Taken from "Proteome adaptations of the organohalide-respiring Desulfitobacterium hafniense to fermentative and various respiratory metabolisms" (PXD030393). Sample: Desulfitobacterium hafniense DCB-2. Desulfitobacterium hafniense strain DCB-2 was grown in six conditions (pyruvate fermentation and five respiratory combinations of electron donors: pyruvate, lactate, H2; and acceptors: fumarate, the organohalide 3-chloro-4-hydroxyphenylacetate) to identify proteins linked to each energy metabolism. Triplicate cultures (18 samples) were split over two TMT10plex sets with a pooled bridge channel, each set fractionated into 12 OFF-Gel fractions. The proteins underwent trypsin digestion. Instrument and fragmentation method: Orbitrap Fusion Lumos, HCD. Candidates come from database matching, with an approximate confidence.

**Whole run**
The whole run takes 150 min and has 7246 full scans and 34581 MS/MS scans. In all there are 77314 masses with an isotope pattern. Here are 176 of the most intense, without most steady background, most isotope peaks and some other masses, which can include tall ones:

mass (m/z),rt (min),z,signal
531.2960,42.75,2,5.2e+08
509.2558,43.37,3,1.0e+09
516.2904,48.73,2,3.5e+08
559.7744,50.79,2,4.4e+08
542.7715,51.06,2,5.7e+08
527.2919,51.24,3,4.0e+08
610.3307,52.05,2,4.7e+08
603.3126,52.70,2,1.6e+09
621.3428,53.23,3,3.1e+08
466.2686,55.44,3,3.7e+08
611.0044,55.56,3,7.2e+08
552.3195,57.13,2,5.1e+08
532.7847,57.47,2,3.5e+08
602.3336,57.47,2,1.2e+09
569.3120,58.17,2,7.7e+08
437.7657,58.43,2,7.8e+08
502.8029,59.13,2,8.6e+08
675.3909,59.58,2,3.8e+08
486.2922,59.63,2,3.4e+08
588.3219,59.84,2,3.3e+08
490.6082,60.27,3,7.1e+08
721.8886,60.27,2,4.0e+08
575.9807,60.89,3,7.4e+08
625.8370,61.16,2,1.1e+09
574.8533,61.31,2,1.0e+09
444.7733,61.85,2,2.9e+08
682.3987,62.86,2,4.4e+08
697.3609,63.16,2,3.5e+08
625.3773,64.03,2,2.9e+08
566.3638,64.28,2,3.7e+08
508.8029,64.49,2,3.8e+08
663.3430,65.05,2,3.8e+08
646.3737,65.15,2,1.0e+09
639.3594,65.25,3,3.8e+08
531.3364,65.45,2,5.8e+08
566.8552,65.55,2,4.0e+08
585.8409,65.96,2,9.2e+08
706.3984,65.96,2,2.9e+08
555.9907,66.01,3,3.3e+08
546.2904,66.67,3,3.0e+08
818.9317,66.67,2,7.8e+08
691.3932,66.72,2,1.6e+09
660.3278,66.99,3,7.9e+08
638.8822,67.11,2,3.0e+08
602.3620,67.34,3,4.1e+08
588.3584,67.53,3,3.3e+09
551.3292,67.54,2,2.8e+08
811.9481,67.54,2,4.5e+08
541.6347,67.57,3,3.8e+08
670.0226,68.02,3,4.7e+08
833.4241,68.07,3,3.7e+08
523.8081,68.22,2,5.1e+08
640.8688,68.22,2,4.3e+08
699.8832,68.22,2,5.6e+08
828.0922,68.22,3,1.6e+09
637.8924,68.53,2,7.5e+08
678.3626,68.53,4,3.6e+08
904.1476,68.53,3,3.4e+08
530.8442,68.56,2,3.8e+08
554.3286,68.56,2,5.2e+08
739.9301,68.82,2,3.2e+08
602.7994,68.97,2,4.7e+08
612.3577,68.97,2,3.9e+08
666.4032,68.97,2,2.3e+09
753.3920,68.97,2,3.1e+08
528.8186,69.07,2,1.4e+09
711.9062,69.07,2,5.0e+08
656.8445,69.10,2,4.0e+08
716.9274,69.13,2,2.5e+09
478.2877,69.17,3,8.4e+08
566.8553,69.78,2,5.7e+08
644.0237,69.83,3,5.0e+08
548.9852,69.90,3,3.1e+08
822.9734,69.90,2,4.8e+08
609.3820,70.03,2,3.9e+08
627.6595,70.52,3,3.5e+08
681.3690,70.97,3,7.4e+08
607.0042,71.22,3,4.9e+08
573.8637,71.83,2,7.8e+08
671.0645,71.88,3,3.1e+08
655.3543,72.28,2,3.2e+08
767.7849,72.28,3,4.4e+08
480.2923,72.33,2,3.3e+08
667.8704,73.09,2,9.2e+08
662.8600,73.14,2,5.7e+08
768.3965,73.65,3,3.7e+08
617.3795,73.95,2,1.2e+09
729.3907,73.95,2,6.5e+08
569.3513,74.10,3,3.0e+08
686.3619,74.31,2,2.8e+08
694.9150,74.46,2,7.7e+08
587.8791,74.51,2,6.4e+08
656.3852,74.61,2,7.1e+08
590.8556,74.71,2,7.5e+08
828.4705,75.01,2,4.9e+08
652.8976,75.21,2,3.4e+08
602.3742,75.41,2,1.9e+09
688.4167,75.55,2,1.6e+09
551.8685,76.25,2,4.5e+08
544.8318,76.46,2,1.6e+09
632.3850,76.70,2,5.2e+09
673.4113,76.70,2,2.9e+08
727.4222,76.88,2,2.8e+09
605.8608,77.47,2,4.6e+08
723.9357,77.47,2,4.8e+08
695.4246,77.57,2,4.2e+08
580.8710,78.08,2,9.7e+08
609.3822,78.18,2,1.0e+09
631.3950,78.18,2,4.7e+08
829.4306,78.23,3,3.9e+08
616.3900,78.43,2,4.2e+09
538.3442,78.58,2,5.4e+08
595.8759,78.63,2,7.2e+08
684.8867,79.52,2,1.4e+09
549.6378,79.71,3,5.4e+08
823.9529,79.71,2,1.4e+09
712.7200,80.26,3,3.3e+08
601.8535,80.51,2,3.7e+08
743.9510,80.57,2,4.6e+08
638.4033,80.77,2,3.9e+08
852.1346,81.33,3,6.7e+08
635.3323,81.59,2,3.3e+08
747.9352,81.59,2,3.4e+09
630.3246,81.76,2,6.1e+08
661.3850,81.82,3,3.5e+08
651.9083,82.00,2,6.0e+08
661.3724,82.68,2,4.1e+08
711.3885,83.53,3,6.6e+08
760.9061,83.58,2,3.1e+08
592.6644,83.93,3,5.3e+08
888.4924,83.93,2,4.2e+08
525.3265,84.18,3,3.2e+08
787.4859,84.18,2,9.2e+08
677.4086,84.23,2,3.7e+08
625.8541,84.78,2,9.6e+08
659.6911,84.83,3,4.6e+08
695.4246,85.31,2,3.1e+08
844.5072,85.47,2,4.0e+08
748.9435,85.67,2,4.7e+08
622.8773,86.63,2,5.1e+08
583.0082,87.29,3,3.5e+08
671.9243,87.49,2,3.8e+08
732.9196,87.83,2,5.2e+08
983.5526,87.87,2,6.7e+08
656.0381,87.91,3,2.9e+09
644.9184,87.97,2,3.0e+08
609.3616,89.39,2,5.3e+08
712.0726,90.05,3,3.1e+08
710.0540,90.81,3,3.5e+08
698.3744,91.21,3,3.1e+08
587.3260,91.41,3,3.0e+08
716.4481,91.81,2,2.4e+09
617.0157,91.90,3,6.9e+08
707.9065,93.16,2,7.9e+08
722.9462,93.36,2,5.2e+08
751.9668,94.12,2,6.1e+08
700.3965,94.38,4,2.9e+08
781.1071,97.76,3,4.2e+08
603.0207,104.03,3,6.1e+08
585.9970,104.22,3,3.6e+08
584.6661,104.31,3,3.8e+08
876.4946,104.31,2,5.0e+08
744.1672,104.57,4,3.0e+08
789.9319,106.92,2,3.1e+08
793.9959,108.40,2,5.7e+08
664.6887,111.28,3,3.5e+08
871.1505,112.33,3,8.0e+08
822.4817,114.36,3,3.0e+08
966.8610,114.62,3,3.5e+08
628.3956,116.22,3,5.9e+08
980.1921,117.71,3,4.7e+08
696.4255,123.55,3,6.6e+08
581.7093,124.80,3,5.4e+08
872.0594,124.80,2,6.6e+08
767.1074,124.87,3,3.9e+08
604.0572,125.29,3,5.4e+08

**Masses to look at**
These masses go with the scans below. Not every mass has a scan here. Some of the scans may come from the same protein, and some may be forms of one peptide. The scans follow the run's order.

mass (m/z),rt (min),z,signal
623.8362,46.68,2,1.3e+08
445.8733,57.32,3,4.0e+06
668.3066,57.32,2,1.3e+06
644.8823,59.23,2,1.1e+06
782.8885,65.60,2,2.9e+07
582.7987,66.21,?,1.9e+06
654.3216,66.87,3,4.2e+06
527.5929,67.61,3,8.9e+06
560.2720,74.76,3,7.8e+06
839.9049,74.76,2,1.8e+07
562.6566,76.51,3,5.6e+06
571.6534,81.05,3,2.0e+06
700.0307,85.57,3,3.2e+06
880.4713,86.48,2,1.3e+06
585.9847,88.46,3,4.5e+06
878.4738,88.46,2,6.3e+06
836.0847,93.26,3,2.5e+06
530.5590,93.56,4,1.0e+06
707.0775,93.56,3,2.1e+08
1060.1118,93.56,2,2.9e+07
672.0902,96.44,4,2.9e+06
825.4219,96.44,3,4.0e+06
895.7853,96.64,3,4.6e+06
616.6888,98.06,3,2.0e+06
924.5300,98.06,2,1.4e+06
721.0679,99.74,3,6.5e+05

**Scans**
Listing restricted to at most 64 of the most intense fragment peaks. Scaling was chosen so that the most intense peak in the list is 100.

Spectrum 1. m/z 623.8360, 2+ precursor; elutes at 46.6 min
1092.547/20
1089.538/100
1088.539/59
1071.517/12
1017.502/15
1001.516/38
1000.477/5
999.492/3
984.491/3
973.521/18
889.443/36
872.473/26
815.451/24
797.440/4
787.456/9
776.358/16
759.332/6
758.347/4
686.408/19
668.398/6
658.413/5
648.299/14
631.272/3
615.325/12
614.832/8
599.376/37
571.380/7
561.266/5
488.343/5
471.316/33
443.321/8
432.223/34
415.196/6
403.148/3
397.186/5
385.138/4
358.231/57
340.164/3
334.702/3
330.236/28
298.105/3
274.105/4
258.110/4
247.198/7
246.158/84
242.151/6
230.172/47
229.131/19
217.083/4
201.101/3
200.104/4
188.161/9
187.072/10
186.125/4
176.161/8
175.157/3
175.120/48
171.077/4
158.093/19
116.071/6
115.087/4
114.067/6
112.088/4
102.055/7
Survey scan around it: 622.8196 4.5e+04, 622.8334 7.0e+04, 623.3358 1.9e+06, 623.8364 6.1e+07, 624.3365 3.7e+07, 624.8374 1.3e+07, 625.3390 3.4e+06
Matched peaks: y1 (175.12), y2 (246.16), y4 (432.22), y5 (561.27), y6 (648.30), y7 (776.36), y8 (889.44), b1 (358.23), b2 (471.32), b3 (599.38), b4 (686.41), b5 (815.45), b6 (872.47), b7 (1001.52), y1-NH3 (158.09), y2-NH3 (229.13), y4-NH3 (415.20), y6-NH3 (631.27), y7-H2O (758.35), y7-NH3 (759.33), b4-H2O (668.40), b5-H2O (797.44), b7-NH3 (984.49), a1 (330.24), a2 (443.32), a3 (571.38), a4 (658.41), a5 (787.46), a7 (973.52), precursor-H2O++ (614.83), precursor-NH3++ (615.33), EG internal (187.07), SE internal (217.08), LQ internal (242.15), GEA internal (258.11), SEG internal (274.11), SEGE internal (403.15), immonium E (102.06), immonium R-NH3 (112.09), tag ion (230.17)
Proposed peptides:
#1 [TMT6plex]-QLQSEGEAR (confidence 0.99)
Source protein: UPF0237 protein Dhaf_1126 (Dhaf_1126, B8FZW2)

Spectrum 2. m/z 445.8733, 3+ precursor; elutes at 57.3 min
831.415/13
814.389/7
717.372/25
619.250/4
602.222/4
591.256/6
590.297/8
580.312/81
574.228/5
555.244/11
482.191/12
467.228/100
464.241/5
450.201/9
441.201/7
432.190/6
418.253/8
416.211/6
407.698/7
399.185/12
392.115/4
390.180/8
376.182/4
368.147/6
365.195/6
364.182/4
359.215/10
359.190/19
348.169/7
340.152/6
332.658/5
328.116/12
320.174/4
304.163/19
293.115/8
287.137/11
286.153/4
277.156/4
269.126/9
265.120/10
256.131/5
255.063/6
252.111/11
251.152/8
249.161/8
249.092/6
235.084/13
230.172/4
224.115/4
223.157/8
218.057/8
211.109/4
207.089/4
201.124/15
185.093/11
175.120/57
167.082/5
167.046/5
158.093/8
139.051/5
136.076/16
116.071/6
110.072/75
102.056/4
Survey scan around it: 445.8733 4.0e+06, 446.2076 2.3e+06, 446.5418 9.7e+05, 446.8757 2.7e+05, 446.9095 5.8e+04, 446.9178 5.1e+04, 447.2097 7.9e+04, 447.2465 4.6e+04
Matched peaks: y1 (175.12), y2 (304.16), y3 (467.23), y4 (580.31), y5 (717.37), y5++ (359.19), y6 (831.42), y6++ (416.21), b3 (392.12), y1-NH3 (158.09), y2-H2O (286.15), y2-NH3 (287.14), y3-NH3 (450.20), y6-NH3 (814.39), y6-NH3++ (407.70), y7-NH3++ (464.24), b3-CH4SO (328.12), b4-CH4SO (441.20), b5-CH4SO (555.24), b5-NH3 (602.22), a2 (249.09), HL-CO internal (223.16), NH-CO internal (224.12), LY-CO internal (249.16), HL internal (251.15), NH internal (252.11), YE-CO internal (265.12), LY internal (277.16), YE internal (293.12), LNH internal (365.20), immonium E (102.06), immonium H (110.07), immonium Y (136.08)
Proposed peptides:
#1 M[Oxidation]EDLNHLYER (confidence 0.99)
Source protein: LUD domain-containing protein (Dhaf_3084, B8G046)

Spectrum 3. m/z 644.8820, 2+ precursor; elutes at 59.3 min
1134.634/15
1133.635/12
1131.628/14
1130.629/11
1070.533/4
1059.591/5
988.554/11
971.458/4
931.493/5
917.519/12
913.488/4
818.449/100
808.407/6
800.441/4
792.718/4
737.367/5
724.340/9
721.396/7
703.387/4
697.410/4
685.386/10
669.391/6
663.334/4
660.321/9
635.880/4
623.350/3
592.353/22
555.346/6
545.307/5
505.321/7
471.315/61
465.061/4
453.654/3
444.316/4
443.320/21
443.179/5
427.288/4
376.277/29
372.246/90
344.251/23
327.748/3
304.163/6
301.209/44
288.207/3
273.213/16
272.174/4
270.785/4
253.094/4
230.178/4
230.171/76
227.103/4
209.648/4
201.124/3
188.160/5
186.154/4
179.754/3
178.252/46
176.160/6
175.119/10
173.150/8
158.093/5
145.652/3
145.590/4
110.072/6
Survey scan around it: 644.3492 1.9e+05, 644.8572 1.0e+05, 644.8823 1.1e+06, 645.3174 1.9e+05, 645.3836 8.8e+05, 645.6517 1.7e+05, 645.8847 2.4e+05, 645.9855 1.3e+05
Matched peaks: y1 (376.28), y2 (505.32), y3 (592.35), y4 (721.40), y5 (818.45), y6 (917.52), y7 (988.55), b1 (301.21), b2 (372.25), b3 (471.32), b5 (697.41), b7 (913.49), y4-H2O (703.39), y5-H2O (800.44), a1 (273.21), a2 (344.25), a3 (443.32), precursor-H2O++ (635.88), PQ[Deamidated] internal (227.10), PQ[Deamidated]SE internal (443.18), tag ion (230.17)
Proposed peptides:
#1 [TMT6plex]-AAVPQ[Deamidated]SEK[TMT6plex] (confidence 0.99)
Source protein: Glycoside hydrolase family 18 (Dhaf_4489, B8FWJ2)

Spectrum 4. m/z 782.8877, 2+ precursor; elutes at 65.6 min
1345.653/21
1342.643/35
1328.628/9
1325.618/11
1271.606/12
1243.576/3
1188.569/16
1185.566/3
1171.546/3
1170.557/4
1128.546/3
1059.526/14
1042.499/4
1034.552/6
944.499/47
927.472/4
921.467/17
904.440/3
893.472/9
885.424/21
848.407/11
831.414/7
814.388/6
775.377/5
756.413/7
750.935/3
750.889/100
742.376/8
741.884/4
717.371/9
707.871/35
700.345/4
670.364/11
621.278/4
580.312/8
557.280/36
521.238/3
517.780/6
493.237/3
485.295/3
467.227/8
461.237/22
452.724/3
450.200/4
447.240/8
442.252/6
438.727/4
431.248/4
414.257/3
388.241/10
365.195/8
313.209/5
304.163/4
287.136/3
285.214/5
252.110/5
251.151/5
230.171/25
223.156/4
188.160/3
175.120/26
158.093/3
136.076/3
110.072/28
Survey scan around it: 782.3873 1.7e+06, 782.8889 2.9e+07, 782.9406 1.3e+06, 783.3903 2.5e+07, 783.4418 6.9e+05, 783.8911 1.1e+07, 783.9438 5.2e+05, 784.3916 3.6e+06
Compared with scan 2, this peptide measures about 229.16 Da heavier. Recurring here: scan 2's y1, y2, y3, y4, y5 and y6. Shifted by that mass: scan 2's b3 to 621.28.
Matched peaks: y1 (175.12), y2 (304.16), y3 (467.23), y4 (580.31), y5 (717.37), y6 (831.41), y7 (944.50), y8 (1059.53), y9 (1188.57), b3 (621.28), b5 (848.41), b6++ (493.24), y1-NH3 (158.09), y2-NH3 (287.14), y3-NH3 (450.20), y5-NH3 (700.35), y6-NH3 (814.39), y7-NH3 (927.47), y8-NH3 (1042.50), y9-H2O (1170.56), y9-NH3 (1171.55), b2-CH4SO (442.25), b3-CH4SO (557.28), b4-CH4SO (670.36), b6-CH4SO (921.47), b7-CH4SO (1034.55), precursor-CH4SO++ (750.89), LNH internal (365.20), immonium H (110.07), immonium Y (136.08), tag ion (230.17)
Proposed peptides:
#1 [TMT6plex]-M[Oxidation]EDLNHLYER (confidence 0.99)
Source protein: LUD domain-containing protein (Dhaf_3084, B8G046)

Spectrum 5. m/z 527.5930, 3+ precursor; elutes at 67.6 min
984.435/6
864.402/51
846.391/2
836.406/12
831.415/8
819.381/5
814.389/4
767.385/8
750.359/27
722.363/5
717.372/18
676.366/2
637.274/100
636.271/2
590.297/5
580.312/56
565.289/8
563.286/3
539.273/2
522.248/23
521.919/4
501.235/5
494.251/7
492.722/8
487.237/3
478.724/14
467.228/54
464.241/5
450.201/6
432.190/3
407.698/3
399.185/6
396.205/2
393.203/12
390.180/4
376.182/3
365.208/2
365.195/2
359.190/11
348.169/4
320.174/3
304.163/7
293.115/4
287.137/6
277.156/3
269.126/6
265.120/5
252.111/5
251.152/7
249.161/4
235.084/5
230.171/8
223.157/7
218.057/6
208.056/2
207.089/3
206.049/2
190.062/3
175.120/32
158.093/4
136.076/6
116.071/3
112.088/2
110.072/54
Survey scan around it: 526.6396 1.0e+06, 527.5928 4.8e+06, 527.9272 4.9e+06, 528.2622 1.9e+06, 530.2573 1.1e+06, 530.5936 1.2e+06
Compared with scan 4, the neutral mass is about 16.00 Da heavier. The peaks in common include that scan's y1, y2, y3, y4, y5 and y6. Shifted by that mass, divided by the ion's charge: that scan's b3 to 637.27, b5 to 864.40, b6++ to 501.24.
Matched peaks: y1 (175.12), y2 (304.16), y3 (467.23), y4 (580.31), y5 (717.37), y5++ (359.19), y6 (831.42), b1 (393.20), b2 (522.25), b3 (637.27), b4 (750.36), b5 (864.40), b6++ (501.24), y1-NH3 (158.09), y2-NH3 (287.14), y3-NH3 (450.20), y4-NH3 (563.29), y6-NH3 (814.39), y6-NH3++ (407.70), y7-NH3++ (464.24), b5-H2O (846.39), b6-NH3 (984.44), b6-NH3++ (492.72), a1 (365.21), a2 (494.25), a4 (722.36), a5 (836.41), precursor-NH3+++ (521.92), HL-CO internal (223.16), LY-CO internal (249.16), HL internal (251.15), NH internal (252.11), YE-CO internal (265.12), LY internal (277.16), YE internal (293.12), LNH internal (365.20), immonium H (110.07), immonium R-NH3 (112.09), immonium Y (136.08), tag ion (230.17)
Proposed peptides:
#1 [TMT6plex]-M[Dioxidation]EDLNHLYER (confidence 0.90)
Source protein: LUD domain-containing protein (Dhaf_3084, B8G046)

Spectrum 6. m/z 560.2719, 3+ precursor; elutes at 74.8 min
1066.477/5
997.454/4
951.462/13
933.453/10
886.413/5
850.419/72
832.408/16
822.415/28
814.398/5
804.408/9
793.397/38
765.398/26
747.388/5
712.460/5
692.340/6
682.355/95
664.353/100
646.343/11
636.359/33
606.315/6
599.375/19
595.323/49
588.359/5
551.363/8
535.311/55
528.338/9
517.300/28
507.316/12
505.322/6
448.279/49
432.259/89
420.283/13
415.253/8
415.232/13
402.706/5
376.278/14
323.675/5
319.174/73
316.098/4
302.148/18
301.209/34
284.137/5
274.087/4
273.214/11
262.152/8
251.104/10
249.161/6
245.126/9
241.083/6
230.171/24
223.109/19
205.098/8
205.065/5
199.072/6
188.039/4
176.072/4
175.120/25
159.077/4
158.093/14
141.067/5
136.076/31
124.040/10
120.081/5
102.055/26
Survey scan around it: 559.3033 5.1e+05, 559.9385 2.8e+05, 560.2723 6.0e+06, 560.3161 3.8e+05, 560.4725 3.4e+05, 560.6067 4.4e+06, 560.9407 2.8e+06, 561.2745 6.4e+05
Matched peaks: y1 (175.12), y2 (262.15), y3 (319.17), y4 (432.26), y5 (595.32), y6 (682.36), y8 (886.41), b1 (301.21), b2 (448.28), b3 (535.31), b4 (664.35), b5 (793.40), b6 (850.42), b7 (997.45), y1-NH3 (158.09), y2-NH3 (245.13), y3-NH3 (302.15), y4-NH3 (415.23), y8-CH4SO (822.42), y9-CH4SO (951.46), b3-H2O (517.30), b4-H2O (646.34), b6-H2O (832.41), b7-CH4SO (933.45), b8-H2O (1066.48), a1 (273.21), a2 (420.28), a3 (507.32), a4 (636.36), a5 (765.40), GM[Oxidation] internal (205.07), SY-CO internal (223.11), SY internal (251.10), immonium E (102.06), immonium F (120.08), immonium Y (136.08), tag ion (230.17)
Proposed peptides:
#1 [TMT6plex]-AFSEEGM[Oxidation]SYLGSR (confidence 0.99)
Source protein: Glycoside hydrolase family 18 (Dhaf_4489, B8FWJ2)

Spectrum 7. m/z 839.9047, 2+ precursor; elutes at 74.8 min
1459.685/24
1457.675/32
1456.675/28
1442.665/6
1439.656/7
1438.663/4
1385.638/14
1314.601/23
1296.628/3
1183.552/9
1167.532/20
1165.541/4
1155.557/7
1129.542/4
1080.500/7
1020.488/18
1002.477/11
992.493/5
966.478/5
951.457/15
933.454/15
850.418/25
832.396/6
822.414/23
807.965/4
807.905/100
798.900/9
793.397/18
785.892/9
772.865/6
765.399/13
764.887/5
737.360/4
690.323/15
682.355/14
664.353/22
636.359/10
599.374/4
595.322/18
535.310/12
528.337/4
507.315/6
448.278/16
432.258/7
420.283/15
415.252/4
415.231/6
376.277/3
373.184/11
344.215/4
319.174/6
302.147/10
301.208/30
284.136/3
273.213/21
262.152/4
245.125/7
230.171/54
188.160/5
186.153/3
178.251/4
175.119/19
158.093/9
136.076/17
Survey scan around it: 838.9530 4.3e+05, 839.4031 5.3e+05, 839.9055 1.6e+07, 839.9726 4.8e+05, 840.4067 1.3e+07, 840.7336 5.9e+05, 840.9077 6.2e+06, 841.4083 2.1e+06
Same neutral mass as scan 6, at another charge and at about the same time. The peaks in common include that scan's b5, b6, y1, y2, y3, y4, y5 and y6.
Matched peaks: y1 (175.12), y2 (262.15), y3 (319.17), y4 (432.26), y5 (595.32), y6 (682.36), b1 (301.21), b2 (448.28), b3 (535.31), b4 (664.35), b5 (793.40), b6 (850.42), y1-NH3 (158.09), y2-NH3 (245.13), y3-NH3 (302.15), y4-NH3 (415.23), y8-CH4SO (822.41), y9-CH4SO (951.46), y10-CH4SO (1080.50), y11-CH4SO (1167.53), y12-CH4SO (1314.60), b7-CH4SO (933.45), b8-CH4SO (1020.49), b9-CH4SO (1183.55), b10-CH4SO (1296.63), a1 (273.21), a2 (420.28), a3 (507.32), a4 (636.36), a5 (765.40), precursor-CH4SO++ (807.91), immonium Y (136.08), tag ion (230.17)
Proposed peptides:
#1 [TMT6plex]-AFSEEGM[Oxidation]SYLGSR (confidence 0.99)
Source protein: Glycoside hydrolase family 18 (Dhaf_4489, B8FWJ2)

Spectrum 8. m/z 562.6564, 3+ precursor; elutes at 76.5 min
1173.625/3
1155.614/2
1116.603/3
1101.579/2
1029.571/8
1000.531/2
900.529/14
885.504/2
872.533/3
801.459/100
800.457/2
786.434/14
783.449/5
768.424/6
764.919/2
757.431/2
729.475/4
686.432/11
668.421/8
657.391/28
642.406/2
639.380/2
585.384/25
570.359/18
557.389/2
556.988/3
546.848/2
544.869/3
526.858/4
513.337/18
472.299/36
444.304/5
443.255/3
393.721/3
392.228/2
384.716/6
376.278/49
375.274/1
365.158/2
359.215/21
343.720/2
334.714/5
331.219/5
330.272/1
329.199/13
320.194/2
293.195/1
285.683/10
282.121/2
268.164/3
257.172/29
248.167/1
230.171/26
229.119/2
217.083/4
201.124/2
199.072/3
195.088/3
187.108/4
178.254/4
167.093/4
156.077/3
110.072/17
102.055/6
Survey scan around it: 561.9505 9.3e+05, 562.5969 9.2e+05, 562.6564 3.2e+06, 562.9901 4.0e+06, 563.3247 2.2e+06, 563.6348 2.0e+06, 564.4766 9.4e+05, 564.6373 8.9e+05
Matched peaks: y1 (376.28), y2 (513.34), y2++ (257.17), y3 (570.36), y3++ (285.68), y4 (657.39), y4++ (329.20), y5 (786.43), y5++ (393.72), y6 (885.50), y6++ (443.26), y7 (1000.53), y8 (1101.58), b1 (359.22), b2 (472.30), b3 (585.38), b4 (686.43), b5 (801.46), b6 (900.53), b7 (1029.57), b8 (1116.60), b9 (1173.63), y4-H2O (639.38), y4-H2O++ (320.19), y5-H2O (768.42), y5-H2O++ (384.72), b4-H2O (668.42), b5-H2O (783.45), b9-H2O (1155.61), a1 (331.22), a2 (444.30), a3 (557.39), a6 (872.53), GH-CO internal (167.09), GH internal (195.09), TD-H2O internal (199.07), VE-CO internal (201.12), TD internal (217.08), VE internal (229.12), SGH internal (282.12), immonium E (102.06), immonium H (110.07), tag ion (230.17)
Proposed peptides:
#1 [TMT6plex]-EILTDVESGHK[TMT6plex] (confidence 0.99)
Source protein: Prokaryotic membrane lipoprotein lipid attachment site profile (Dhaf_0501, B8FU19)

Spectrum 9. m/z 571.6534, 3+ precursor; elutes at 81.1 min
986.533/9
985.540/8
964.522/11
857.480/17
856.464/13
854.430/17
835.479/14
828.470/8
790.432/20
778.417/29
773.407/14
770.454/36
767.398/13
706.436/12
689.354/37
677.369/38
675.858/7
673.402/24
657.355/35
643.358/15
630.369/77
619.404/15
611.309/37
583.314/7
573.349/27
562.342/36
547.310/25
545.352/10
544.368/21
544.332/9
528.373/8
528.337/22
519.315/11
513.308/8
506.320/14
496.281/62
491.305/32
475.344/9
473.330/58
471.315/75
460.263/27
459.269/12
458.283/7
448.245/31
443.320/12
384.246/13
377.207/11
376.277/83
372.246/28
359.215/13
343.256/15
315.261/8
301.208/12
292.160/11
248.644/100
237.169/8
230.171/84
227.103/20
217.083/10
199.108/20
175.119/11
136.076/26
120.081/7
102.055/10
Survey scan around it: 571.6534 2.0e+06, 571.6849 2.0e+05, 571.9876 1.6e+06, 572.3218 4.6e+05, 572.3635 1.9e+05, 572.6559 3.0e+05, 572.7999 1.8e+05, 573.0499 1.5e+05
Matched peaks: y1 (175.12), y4 (459.27), y6 (673.40), y7 (770.45), y8 (857.48), y9 (986.53), b1 (359.22), b2 (460.26), b3 (573.35), b4 (630.37), b6 (856.46), a3 (545.35), a6 (828.47), immonium E (102.06), tag ion (230.17)
Proposed peptides:
#1 [TMT6plex]-ETLGPESPTINGLR (confidence 0.99)
Source protein: Transcriptional regulator CtsR (Dhaf_0386, B8G1T0)

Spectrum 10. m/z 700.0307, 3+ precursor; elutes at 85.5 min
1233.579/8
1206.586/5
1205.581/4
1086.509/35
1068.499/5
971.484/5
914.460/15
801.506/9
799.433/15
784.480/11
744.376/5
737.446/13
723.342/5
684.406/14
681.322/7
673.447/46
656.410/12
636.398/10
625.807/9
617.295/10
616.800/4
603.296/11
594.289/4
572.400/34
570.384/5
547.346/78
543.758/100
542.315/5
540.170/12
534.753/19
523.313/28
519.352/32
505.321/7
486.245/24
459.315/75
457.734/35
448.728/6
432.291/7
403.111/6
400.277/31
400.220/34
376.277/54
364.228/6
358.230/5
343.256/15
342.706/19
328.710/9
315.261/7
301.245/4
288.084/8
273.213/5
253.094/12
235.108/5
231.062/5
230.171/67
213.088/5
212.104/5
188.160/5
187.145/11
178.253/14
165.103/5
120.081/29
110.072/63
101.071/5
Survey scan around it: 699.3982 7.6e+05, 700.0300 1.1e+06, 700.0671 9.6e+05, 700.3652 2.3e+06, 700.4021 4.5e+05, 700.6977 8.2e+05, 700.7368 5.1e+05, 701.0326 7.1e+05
Matched peaks: y1 (376.28), y2 (523.31), y3 (636.40), y4 (737.45), b1 (343.26), b2 (400.28), b3 (547.35), b4 (684.41), b4++ (342.71), b5 (799.43), b5++ (400.22), b6 (914.46), b6++ (457.73), b7 (971.48), b7++ (486.25), b8 (1086.51), b8++ (543.76), b9 (1233.58), b9++ (617.30), b10++ (681.32), y2-CH4SO (459.32), y3-CH4SO (572.40), y4-CH4SO (673.45), y5-CH4SO (801.51), b6-H2O++ (448.73), b8-H2O (1068.50), b8-H2O++ (534.75), a1 (315.26), a3 (519.35), a4 (656.41), a9 (1205.58), DD internal (231.06), HD internal (253.09), DDG internal (288.08), DDGD internal (403.11), immonium Q (101.07), immonium H (110.07), immonium F (120.08), tag ion (230.17), a9 iso1 (1206.59)
Proposed peptides:
#1 [TMT6plex]-LGFHDDGDFQTIM[Oxidation]K[TMT6plex] (confidence 0.99)
Source protein: Transcriptional regulator CtsR (Dhaf_0386, B8G1T0)

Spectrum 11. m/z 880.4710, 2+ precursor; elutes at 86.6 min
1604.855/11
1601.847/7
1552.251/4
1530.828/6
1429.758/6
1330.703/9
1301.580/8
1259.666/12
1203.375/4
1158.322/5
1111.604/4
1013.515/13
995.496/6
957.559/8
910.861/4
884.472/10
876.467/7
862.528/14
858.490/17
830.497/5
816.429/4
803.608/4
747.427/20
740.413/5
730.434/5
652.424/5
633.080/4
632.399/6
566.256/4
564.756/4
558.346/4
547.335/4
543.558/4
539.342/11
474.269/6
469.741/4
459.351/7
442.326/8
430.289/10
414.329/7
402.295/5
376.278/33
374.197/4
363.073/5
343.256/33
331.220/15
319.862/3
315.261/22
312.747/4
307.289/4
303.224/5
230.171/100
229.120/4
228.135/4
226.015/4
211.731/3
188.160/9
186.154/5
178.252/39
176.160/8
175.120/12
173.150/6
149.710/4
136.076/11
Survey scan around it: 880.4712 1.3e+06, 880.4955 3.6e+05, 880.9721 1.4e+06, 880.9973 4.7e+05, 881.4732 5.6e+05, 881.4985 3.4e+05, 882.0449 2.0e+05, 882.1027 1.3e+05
Matched peaks: y1 (376.28), y2 (539.34), y4 (740.41), y6 (884.47), y7 (1013.52), b1 (343.26), b2 (442.33), b3 (632.40), b4 (747.43), b5 (876.47), y7-H2O (995.50), y9-NH3 (1301.58), a1 (315.26), a2 (414.33), immonium Y (136.08), tag ion (230.17)
Proposed peptides:
#1 [TMT6plex]-LVW[Trp->Kynurenin]DEGSSNYK[TMT6plex] (confidence 0.90)
Source protein: Glycoside hydrolase family 18 (Dhaf_4489, B8FWJ2)

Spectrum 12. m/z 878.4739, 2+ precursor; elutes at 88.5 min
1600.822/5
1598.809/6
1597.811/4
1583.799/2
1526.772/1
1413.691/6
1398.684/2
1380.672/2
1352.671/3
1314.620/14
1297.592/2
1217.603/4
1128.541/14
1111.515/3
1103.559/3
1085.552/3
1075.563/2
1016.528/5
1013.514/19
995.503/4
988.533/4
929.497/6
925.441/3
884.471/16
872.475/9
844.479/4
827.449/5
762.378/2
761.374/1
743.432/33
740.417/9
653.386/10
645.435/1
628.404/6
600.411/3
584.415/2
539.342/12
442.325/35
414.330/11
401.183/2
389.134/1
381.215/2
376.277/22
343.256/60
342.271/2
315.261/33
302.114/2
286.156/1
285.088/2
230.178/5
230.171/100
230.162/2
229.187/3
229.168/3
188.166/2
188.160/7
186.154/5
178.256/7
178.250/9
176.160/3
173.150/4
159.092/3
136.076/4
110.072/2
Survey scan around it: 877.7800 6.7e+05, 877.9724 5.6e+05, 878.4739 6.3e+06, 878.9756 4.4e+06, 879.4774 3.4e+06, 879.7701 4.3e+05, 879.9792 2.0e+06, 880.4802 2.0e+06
Relative to scan 11, this peptide measures about 3.99 Da lighter. The peaks in common include that scan's b1, b2, y1, y2, y4, y6 and y7. Moved by the same mass: scan 11's b3 to 628.40, b4 to 743.43, b5 to 872.48.
Matched peaks: y1 (376.28), y2 (539.34), y3 (653.39), y4 (740.42), y5 (827.45), y6 (884.47), y7 (1013.51), y8 (1128.54), y9 (1314.62), y10 (1413.69), b1 (343.26), b2 (442.33), b3 (628.40), b4 (743.43), b5 (872.48), b6 (929.50), b7 (1016.53), b8 (1103.56), b9 (1217.60), b10 (1380.67), y7-H2O (995.50), y8-NH3 (1111.52), y9-NH3 (1297.59), b8-H2O (1085.55), a1 (315.26), a2 (414.33), a3 (600.41), a5 (844.48), a7 (988.53), a8 (1075.56), a10 (1352.67), VW internal (286.16), WD internal (302.11), DEGS internal (389.13), VWD internal (401.18), immonium Y (136.08), immonium W (159.09), tag ion (230.17)
Proposed peptides:
#1 [TMT6plex]-LVWDEGSSNYK[TMT6plex] (confidence 0.99)
Source protein: Glycoside hydrolase family 18 (Dhaf_4489, B8FWJ2)

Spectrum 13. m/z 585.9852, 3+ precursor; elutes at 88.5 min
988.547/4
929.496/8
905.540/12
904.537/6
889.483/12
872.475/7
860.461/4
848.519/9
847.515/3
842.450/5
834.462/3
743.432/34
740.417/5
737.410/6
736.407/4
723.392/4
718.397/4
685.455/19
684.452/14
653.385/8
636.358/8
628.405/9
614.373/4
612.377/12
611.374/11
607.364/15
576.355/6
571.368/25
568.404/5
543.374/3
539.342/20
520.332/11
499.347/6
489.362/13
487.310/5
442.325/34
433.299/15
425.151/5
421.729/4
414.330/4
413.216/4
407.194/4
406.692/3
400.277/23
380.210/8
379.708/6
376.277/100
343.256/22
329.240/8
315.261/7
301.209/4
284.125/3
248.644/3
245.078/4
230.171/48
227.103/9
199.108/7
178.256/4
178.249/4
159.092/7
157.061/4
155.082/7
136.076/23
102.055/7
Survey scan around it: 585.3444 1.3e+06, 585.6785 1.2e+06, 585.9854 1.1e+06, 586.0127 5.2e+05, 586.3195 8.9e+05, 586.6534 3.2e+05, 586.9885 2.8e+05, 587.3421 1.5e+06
Same neutral mass as scan 12, at another charge and at about the same time. Shared peaks include that scan's b3, b4, b5, b6, y1, y2, y3 and y4.
Matched peaks: y1 (376.28), y2 (539.34), y3 (653.39), y4 (740.42), b1 (343.26), b2 (442.33), b3 (628.41), b4 (743.43), b5 (872.48), b6 (929.50), y3-NH3 (636.36), y4-NH3 (723.39), a1 (315.26), a2 (414.33), DE internal (245.08), immonium E (102.06), immonium Y (136.08), immonium W (159.09), tag ion (230.17)
Proposed peptides:
#1 [TMT6plex]-LVWDEGSSNYK[TMT6plex] (confidence 0.99)
Source protein: Glycoside hydrolase family 18 (Dhaf_4489, B8FWJ2)

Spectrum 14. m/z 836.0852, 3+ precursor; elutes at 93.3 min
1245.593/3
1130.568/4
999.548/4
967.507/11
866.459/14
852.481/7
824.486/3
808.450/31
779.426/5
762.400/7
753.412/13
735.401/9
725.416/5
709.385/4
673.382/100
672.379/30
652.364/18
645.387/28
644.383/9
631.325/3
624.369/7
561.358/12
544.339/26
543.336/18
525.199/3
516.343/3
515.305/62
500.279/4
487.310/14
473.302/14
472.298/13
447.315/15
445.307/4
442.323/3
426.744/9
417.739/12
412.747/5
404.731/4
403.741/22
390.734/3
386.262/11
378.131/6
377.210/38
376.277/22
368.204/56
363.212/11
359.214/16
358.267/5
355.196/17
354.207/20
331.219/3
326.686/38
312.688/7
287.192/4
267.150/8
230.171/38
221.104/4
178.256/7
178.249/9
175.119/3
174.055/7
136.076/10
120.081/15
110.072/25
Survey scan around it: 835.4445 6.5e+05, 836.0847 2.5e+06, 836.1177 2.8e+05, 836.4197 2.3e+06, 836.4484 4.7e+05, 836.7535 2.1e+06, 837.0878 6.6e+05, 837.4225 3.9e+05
Matched peaks: y1 (376.28), y2 (447.32), y3 (561.36), y4 (779.43), y5 (866.46), y6 (967.51), y7 (1130.57), y8 (1245.59), b1 (287.19), b2 (386.26), b3 (515.31), b4 (652.36), b4++ (326.69), b5 (753.41), b5++ (377.21), b6 (852.48), b6++ (426.74), b7 (999.55), b7++ (500.28), b9++ (631.33), y4-NH3 (762.40), b5-H2O (735.40), b5-H2O++ (368.20), b6-H2O++ (417.74), a2 (358.27), a3 (487.31), a4 (624.37), a5 (725.42), a6 (824.49), FDD internal (378.13), FFDD internal (525.20), immonium H (110.07), immonium F (120.08), immonium Y (136.08), tag ion (230.17)
Proposed peptides:
#1 [TMT6plex]-GVEHTVFFDDYTSW[Dioxidation]NAK[TMT6plex] (confidence 0.90)
Source protein: Glycoside hydrolase family 18 (Dhaf_4489, B8FWJ2)

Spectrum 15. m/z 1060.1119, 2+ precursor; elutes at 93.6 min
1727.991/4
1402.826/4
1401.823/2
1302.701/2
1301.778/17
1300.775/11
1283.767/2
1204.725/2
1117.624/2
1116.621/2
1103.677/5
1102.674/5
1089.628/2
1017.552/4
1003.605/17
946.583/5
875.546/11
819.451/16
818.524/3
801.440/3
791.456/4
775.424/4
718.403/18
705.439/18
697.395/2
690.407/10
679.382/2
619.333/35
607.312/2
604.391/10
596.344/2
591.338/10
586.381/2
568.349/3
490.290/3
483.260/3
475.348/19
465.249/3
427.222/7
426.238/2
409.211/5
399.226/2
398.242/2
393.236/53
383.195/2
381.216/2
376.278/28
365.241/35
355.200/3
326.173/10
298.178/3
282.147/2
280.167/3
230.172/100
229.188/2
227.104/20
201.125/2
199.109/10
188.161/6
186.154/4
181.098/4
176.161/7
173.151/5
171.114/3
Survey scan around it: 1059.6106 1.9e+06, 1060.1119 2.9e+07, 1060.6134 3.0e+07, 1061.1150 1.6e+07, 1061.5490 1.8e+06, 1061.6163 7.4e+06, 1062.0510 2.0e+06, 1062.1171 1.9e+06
Matched peaks: y1 (376.28), y2 (475.35), y3 (604.39), y4 (705.44), y5 (818.52), y6 (875.55), y7 (946.58), y8 (1003.61), y9 (1102.67), y11 (1300.78), y12 (1401.82), b1 (393.24), b2 (490.29), b3 (619.33), b4 (718.40), b5 (819.45), b7 (1017.55), b8 (1116.62), y3-H2O (586.38), b5-H2O (801.44), a1 (365.24), a3 (591.34), a4 (690.41), a5 (791.46), GI internal (171.11), TP-H2O internal (181.10), TP internal (199.11), VT internal (201.13), PE internal (227.10), VTP-H2O internal (280.17), VTP internal (298.18), PEV internal (326.17), PTVG internal (355.20), VTPT internal (399.23), PTVGA internal (426.24), PEVT internal (427.22), PTVGAG internal (483.26), tag ion (230.17), y9 iso1 (1103.68), b8 iso1 (1117.62), y11 iso1 (1301.78)
Proposed peptides:
#1 [TMT6plex]-YPEVTPTVGAGITEVK[TMT6plex] (confidence 0.99)
Source protein: LUD domain-containing protein (Dhaf_3084, B8G046)

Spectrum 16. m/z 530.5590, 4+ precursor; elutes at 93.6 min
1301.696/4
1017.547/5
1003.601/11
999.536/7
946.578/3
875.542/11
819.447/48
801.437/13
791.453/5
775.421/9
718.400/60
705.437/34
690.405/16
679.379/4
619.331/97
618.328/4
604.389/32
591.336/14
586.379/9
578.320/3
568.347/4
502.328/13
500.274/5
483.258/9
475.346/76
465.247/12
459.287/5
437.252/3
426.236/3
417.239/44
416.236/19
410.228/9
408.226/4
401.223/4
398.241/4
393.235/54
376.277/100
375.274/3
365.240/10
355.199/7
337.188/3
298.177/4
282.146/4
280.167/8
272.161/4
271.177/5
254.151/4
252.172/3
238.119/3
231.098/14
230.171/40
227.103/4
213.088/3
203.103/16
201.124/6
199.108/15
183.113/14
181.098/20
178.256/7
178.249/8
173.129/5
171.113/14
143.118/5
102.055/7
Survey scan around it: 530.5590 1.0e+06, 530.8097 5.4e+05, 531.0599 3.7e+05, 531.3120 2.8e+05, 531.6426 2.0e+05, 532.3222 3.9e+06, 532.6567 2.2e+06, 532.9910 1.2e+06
The same neutral mass as scan 15, at another charge and at about the same time. The peaks in common include that scan's b7, y1, y2, y3, y4, y6, y7 and y8.
Matched peaks: y1 (376.28), y2 (475.35), y3 (604.39), y4 (705.44), y6 (875.54), y7 (946.58), y8 (1003.60), b1 (393.24), b3 (619.33), b4 (718.40), b5 (819.45), b7 (1017.55), b11 (1301.70), y3-H2O (586.38), b5-H2O (801.44), b7-H2O (999.54), a1 (365.24), a3 (591.34), a4 (690.41), a5 (791.45), GI-CO internal (143.12), GI internal (171.11), VT-CO internal (173.13), TP-H2O internal (181.10), VT-H2O internal (183.11), TP internal (199.11), VT internal (201.12), TE-CO internal (203.10), TE-H2O internal (213.09), PE internal (227.10), TE internal (231.10), GIT-H2O internal (254.15), GIT internal (272.16), VTP-H2O internal (280.17), VTP internal (298.18), PTVG internal (355.20), PTVGA internal (426.24), PTVGAG internal (483.26), immonium E (102.06), tag ion (230.17)
Proposed peptides:
#1 [TMT6plex]-YPEVTPTVGAGITEVK[TMT6plex] (confidence 0.99)
Source protein: LUD domain-containing protein (Dhaf_3084, B8G046)

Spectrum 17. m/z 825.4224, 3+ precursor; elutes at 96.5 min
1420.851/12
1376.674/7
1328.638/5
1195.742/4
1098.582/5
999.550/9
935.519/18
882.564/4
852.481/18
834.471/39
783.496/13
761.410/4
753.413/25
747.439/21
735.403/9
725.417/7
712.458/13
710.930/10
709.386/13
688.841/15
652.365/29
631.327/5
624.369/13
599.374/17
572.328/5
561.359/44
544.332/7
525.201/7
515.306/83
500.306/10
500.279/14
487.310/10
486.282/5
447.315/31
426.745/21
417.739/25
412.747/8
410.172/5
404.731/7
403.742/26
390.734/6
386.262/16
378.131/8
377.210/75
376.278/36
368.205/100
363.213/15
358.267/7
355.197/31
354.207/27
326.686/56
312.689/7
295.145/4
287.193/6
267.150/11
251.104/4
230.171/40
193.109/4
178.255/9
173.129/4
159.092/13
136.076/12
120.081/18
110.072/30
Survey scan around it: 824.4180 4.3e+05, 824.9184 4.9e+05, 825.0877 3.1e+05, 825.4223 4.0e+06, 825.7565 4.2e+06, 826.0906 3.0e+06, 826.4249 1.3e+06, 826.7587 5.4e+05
Compared with scan 14, the neutral mass is about 31.99 Da lighter. The peaks in common include scan 14's b6, b6++, b7, b7++, b9++, y1, y2 and y3. Shifted by that mass: that scan's y4 to 747.44, y5 to 834.47, y6 to 935.52, y7 to 1098.58.
Matched peaks: y1 (376.28), y2 (447.32), y3 (561.36), y4 (747.44), y5 (834.47), y5++ (417.74), y6 (935.52), y7 (1098.58), y9 (1328.64), b1 (287.19), b2 (386.26), b3 (515.31), b4 (652.37), b4++ (326.69), b5 (753.41), b5++ (377.21), b6 (852.48), b6++ (426.75), b7 (999.55), b7++ (500.28), b9++ (631.33), b10 (1376.67), b10++ (688.84), y3-NH3 (544.33), b5-H2O (735.40), b5-H2O++ (368.21), a2 (358.27), a3 (487.31), a4 (624.37), a5 (725.42), FF-CO internal (267.15), FF internal (295.15), FDD internal (378.13), FFD internal (410.17), FFDD internal (525.20), immonium H (110.07), immonium F (120.08), immonium Y (136.08), immonium W (159.09), tag ion (230.17)
Proposed peptides:
#1 [TMT6plex]-GVEHTVFFDDYTSWNAK[TMT6plex] (confidence 0.99)
Source protein: Glycoside hydrolase family 18 (Dhaf_4489, B8FWJ2)

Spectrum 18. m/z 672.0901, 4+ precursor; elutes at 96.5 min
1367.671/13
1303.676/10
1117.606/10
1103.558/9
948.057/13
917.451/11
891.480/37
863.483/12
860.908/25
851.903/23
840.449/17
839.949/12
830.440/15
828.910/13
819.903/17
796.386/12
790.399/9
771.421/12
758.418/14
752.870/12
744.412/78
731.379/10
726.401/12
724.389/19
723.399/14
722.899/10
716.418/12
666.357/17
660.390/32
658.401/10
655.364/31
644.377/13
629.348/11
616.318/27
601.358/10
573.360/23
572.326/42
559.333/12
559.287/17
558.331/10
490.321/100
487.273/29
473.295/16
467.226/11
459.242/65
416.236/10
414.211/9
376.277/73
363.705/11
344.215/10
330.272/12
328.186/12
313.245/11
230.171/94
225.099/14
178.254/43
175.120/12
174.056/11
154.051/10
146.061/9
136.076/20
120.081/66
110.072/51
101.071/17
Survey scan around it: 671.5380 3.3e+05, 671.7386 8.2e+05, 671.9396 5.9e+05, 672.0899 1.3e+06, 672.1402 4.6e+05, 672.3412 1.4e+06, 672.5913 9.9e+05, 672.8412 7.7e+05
Matched peaks: y1 (376.28), y2 (490.32), y4 (724.39), b1 (344.22), b2 (459.24), b3 (572.33), b5 (744.41), b6 (891.48), b10 (1367.67), b11++ (752.87), b12++ (796.39), b13++ (860.91), b14++ (917.45), y2-NH3 (473.30), y3-CH4SO (573.36), y4-CH4SO (660.39), y8-CH4SO (1117.61), b4-H2O (655.36), b5-H2O (726.40), b8-CH4SO (1103.56), b10-CH4SO (1303.68), b13-H2O++ (851.90), a5 (716.42), a6 (863.48), HS internal (225.10), ESLH internal (467.23), immonium Q (101.07), immonium H (110.07), immonium F (120.08), tag ion (230.17)
Proposed peptides:
#1 [TMT6plex]-NDLTAFM[Oxidation]ESLHSELQSM[Oxidation]NK[TMT6plex] (confidence 0.99)
Source protein: Glycoside hydrolase family 18 (Dhaf_4489, B8FWJ2)

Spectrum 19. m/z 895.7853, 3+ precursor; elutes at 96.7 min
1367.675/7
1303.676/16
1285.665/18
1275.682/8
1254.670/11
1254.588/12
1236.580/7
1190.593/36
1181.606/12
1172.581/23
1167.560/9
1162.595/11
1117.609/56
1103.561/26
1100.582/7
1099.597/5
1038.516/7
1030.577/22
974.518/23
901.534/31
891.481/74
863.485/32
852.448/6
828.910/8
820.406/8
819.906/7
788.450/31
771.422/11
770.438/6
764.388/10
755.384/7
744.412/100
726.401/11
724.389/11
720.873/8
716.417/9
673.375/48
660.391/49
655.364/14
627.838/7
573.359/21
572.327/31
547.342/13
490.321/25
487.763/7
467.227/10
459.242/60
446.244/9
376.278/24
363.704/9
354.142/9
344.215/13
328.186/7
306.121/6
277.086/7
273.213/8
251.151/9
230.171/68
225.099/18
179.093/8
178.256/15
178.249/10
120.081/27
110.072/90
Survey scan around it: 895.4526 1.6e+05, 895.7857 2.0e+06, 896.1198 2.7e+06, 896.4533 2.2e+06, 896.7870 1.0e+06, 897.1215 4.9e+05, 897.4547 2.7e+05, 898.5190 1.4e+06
Same neutral mass as scan 18, at another charge and at about the same time. Shared peaks include scan 18's b2, b3, b5, b6, b10, y1, y2 and y4.
Matched peaks: y1 (376.28), y2 (490.32), y4 (724.39), y5 (852.45), y8 (1181.61), b1 (344.22), b2 (459.24), b3 (572.33), b4 (673.38), b5 (744.41), b6 (891.48), b7 (1038.52), b8 (1167.56), b9 (1254.59), b10 (1367.68), y3-CH4SO (573.36), y4-CH4SO (660.39), y5-CH4SO (788.45), y6-CH4SO (901.53), y7-CH4SO (1030.58), y8-CH4SO (1117.61), y9-CH4SO (1254.67), b4-H2O (655.36), b5-H2O (726.40), b7-CH4SO (974.52), b8-CH4SO (1103.56), b9-CH4SO (1190.59), b9-H2O (1236.58), b10-CH4SO (1303.68), a5 (716.42), a6 (863.49), HS internal (225.10), LH internal (251.15), M[Oxidation]E internal (277.09), HSE internal (354.14), ESLH internal (467.23), immonium H (110.07), immonium F (120.08), tag ion (230.17)
Proposed peptides:
#1 [TMT6plex]-NDLTAFM[Oxidation]ESLHSELQSM[Oxidation]NK[TMT6plex] (confidence 0.99)
Source protein: Glycoside hydrolase family 18 (Dhaf_4489, B8FWJ2)

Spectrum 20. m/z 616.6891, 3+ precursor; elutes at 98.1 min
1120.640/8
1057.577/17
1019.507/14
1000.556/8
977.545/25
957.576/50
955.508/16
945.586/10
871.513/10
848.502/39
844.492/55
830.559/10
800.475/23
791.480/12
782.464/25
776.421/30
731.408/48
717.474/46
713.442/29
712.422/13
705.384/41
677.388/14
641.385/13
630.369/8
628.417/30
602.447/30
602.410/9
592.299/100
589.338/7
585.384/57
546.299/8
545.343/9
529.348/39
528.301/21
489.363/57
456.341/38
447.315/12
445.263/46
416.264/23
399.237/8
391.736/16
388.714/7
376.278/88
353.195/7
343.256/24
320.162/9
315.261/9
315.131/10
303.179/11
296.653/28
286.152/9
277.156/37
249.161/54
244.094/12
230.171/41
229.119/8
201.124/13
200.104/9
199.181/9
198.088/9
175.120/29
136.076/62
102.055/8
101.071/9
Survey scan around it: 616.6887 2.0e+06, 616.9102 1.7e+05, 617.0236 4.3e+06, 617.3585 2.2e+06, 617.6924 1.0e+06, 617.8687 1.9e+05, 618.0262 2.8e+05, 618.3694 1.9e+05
Matched peaks: y1 (175.12), y2 (303.18), y3 (416.26), y4 (529.35), y5 (628.42), y6 (791.48), y7 (848.50), y8 (977.55), b1 (343.26), b2 (456.34), b3 (585.38), b4 (713.44), b5 (800.48), b6 (871.51), b7 (1000.56), b8 (1057.58), y2-NH3 (286.15), y3-NH3 (399.24), b5-H2O (782.46), a1 (315.26), GYV internal (320.16), immonium Q (101.07), immonium E (102.06), immonium Y (136.08), tag ion (230.17)
Proposed peptides:
#1 [TMT6plex]-ILEQSAEGYVILQR (confidence 0.99)
Source protein: Transcriptional regulator CtsR (Dhaf_0386, B8G1T0)

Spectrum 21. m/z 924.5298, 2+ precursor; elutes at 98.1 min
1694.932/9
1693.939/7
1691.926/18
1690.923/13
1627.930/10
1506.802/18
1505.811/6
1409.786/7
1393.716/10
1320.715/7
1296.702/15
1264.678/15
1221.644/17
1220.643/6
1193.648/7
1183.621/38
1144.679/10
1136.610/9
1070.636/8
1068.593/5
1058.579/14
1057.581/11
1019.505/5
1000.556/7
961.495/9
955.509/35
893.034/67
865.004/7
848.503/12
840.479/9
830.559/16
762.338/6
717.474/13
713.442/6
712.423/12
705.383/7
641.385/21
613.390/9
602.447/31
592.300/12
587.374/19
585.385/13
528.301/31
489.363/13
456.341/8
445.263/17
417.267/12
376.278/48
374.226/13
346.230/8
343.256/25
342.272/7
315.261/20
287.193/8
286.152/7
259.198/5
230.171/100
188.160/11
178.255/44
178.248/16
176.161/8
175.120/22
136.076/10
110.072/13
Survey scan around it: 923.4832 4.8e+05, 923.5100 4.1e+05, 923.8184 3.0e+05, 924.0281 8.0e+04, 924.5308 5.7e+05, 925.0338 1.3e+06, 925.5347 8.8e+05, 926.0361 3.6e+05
The same neutral mass as scan 20, in a different charge state and at about the same time. Recurring here: scan 20's b1, b2, b3, b4, b7, b8, y1 and y7.
Matched peaks: y1 (175.12), y7 (848.50), y13 (1505.81), b1 (343.26), b2 (456.34), b3 (585.39), b4 (713.44), b7 (1000.56), b8 (1057.58), b9 (1220.64), y2-NH3 (286.15), a1 (315.26), immonium Y (136.08), tag ion (230.17), b8 iso1 (1058.58)
Proposed peptides:
#1 [TMT6plex]-ILEQSAEGYVILQR (confidence 0.90)
Source protein: Transcriptional regulator CtsR (Dhaf_0386, B8G1T0)

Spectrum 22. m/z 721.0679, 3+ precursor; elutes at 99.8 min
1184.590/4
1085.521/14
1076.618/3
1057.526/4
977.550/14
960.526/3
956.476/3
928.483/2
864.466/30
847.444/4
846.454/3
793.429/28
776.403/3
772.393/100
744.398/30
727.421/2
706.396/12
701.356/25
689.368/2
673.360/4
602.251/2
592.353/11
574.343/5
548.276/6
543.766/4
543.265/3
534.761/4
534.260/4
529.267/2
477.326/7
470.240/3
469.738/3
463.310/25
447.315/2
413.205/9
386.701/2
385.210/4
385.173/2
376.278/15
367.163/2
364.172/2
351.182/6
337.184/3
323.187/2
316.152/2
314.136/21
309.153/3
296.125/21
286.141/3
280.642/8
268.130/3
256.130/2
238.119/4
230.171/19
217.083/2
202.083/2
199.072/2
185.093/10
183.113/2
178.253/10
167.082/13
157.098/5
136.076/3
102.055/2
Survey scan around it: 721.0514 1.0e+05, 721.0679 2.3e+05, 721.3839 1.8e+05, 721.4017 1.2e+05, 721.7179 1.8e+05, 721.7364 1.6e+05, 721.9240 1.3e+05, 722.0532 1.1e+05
Matched peaks: y1 (376.28), y2 (463.31), y4 (727.42), immonium E (102.06), immonium Y (136.08), tag ion (230.17)
Proposed peptides:
#1 [TMT6plex]-ALELADSYGATITYSK[TMT6plex] (confidence 0.60)
#2 another sequence or form (confidence 0.40)
Source protein: Glycoside hydrolase family 18 (Dhaf_4489, B8FWJ2), if the peptide is right

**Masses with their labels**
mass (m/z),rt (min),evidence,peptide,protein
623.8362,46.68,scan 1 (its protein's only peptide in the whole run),[TMT6plex]-QLQSEGEAR,UPF0237 protein Dhaf_1126 (B8FZW2) (rests on one peptide)
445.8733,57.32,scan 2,M[Oxidation]EDLNHLYER,LUD domain-containing protein (B8G046)
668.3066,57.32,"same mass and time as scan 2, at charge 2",M[Oxidation]EDLNHLYER,LUD domain-containing protein (B8G046)
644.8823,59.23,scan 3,[TMT6plex]-AAVPQ[Deamidated]SEK[TMT6plex],Glycoside hydrolase family 18 (B8FWJ2)
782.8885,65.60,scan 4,[TMT6plex]-M[Oxidation]EDLNHLYER,LUD domain-containing protein (B8G046)
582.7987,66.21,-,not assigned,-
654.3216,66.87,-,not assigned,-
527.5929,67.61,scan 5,[TMT6plex]-M[Dioxidation]EDLNHLYER,LUD domain-containing protein (B8G046)
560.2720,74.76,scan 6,[TMT6plex]-AFSEEGM[Oxidation]SYLGSR,Glycoside hydrolase family 18 (B8FWJ2)
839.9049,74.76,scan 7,[TMT6plex]-AFSEEGM[Oxidation]SYLGSR,Glycoside hydrolase family 18 (B8FWJ2)
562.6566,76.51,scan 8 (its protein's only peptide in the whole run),[TMT6plex]-EILTDVESGHK[TMT6plex],Prokaryotic membrane lipoprotein lipid attachment site profile (B8FU19) (rests on one peptide)
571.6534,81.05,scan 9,[TMT6plex]-ETLGPESPTINGLR,Transcriptional regulator CtsR (B8G1T0)
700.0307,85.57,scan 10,[TMT6plex]-LGFHDDGDFQTIM[Oxidation]K[TMT6plex],Transcriptional regulator CtsR (B8G1T0)
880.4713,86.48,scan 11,[TMT6plex]-LVW[Trp->Kynurenin]DEGSSNYK[TMT6plex],Glycoside hydrolase family 18 (B8FWJ2)
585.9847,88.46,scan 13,[TMT6plex]-LVWDEGSSNYK[TMT6plex],Glycoside hydrolase family 18 (B8FWJ2)
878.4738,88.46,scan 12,[TMT6plex]-LVWDEGSSNYK[TMT6plex],Glycoside hydrolase family 18 (B8FWJ2)
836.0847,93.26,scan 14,[TMT6plex]-GVEHTVFFDDYTSW[Dioxidation]NAK[TMT6plex],Glycoside hydrolase family 18 (B8FWJ2)
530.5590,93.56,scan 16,[TMT6plex]-YPEVTPTVGAGITEVK[TMT6plex],LUD domain-containing protein (B8G046)
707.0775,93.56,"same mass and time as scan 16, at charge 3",[TMT6plex]-YPEVTPTVGAGITEVK[TMT6plex],LUD domain-containing protein (B8G046)
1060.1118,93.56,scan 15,[TMT6plex]-YPEVTPTVGAGITEVK[TMT6plex],LUD domain-containing protein (B8G046)
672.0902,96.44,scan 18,[TMT6plex]-NDLTAFM[Oxidation]ESLHSELQSM[Oxidation]NK[TMT6plex],Glycoside hydrolase family 18 (B8FWJ2)
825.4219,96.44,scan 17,[TMT6plex]-GVEHTVFFDDYTSWNAK[TMT6plex],Glycoside hydrolase family 18 (B8FWJ2)
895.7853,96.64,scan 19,[TMT6plex]-NDLTAFM[Oxidation]ESLHSELQSM[Oxidation]NK[TMT6plex],Glycoside hydrolase family 18 (B8FWJ2)
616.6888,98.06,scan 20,[TMT6plex]-ILEQSAEGYVILQR,Transcriptional regulator CtsR (B8G1T0)
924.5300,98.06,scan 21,[TMT6plex]-ILEQSAEGYVILQR,Transcriptional regulator CtsR (B8G1T0)
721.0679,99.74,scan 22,[TMT6plex]-ALELADSYGATITYSK[TMT6plex] (uncertain),"Glycoside hydrolase family 18 (B8FWJ2), if the peptide is right"

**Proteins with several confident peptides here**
- Scans 2, 4, 5, 15 and 16: 2 peptides of LUD domain-containing protein (Dhaf_3084, B8G046). These scans cover residues 1-10 and 76-91 of its 191 residues.
- Scans 3, 6, 7, 11, 12, 13, 14, 17, 18 and 19: 5 peptides of Glycoside hydrolase family 18 (Dhaf_4489, B8FWJ2). These scans cover residues 160-167, 299-311, 392-402, 477-495 and 635-651 of its 688 residues. Scan 22 may belong here too.
- Scans 9, 10, 20 and 21: 3 peptides of Transcriptional regulator CtsR (Dhaf_0386, B8G1T0). These scans cover residues 15-28, 73-86 and 126-139 of its 156 residues.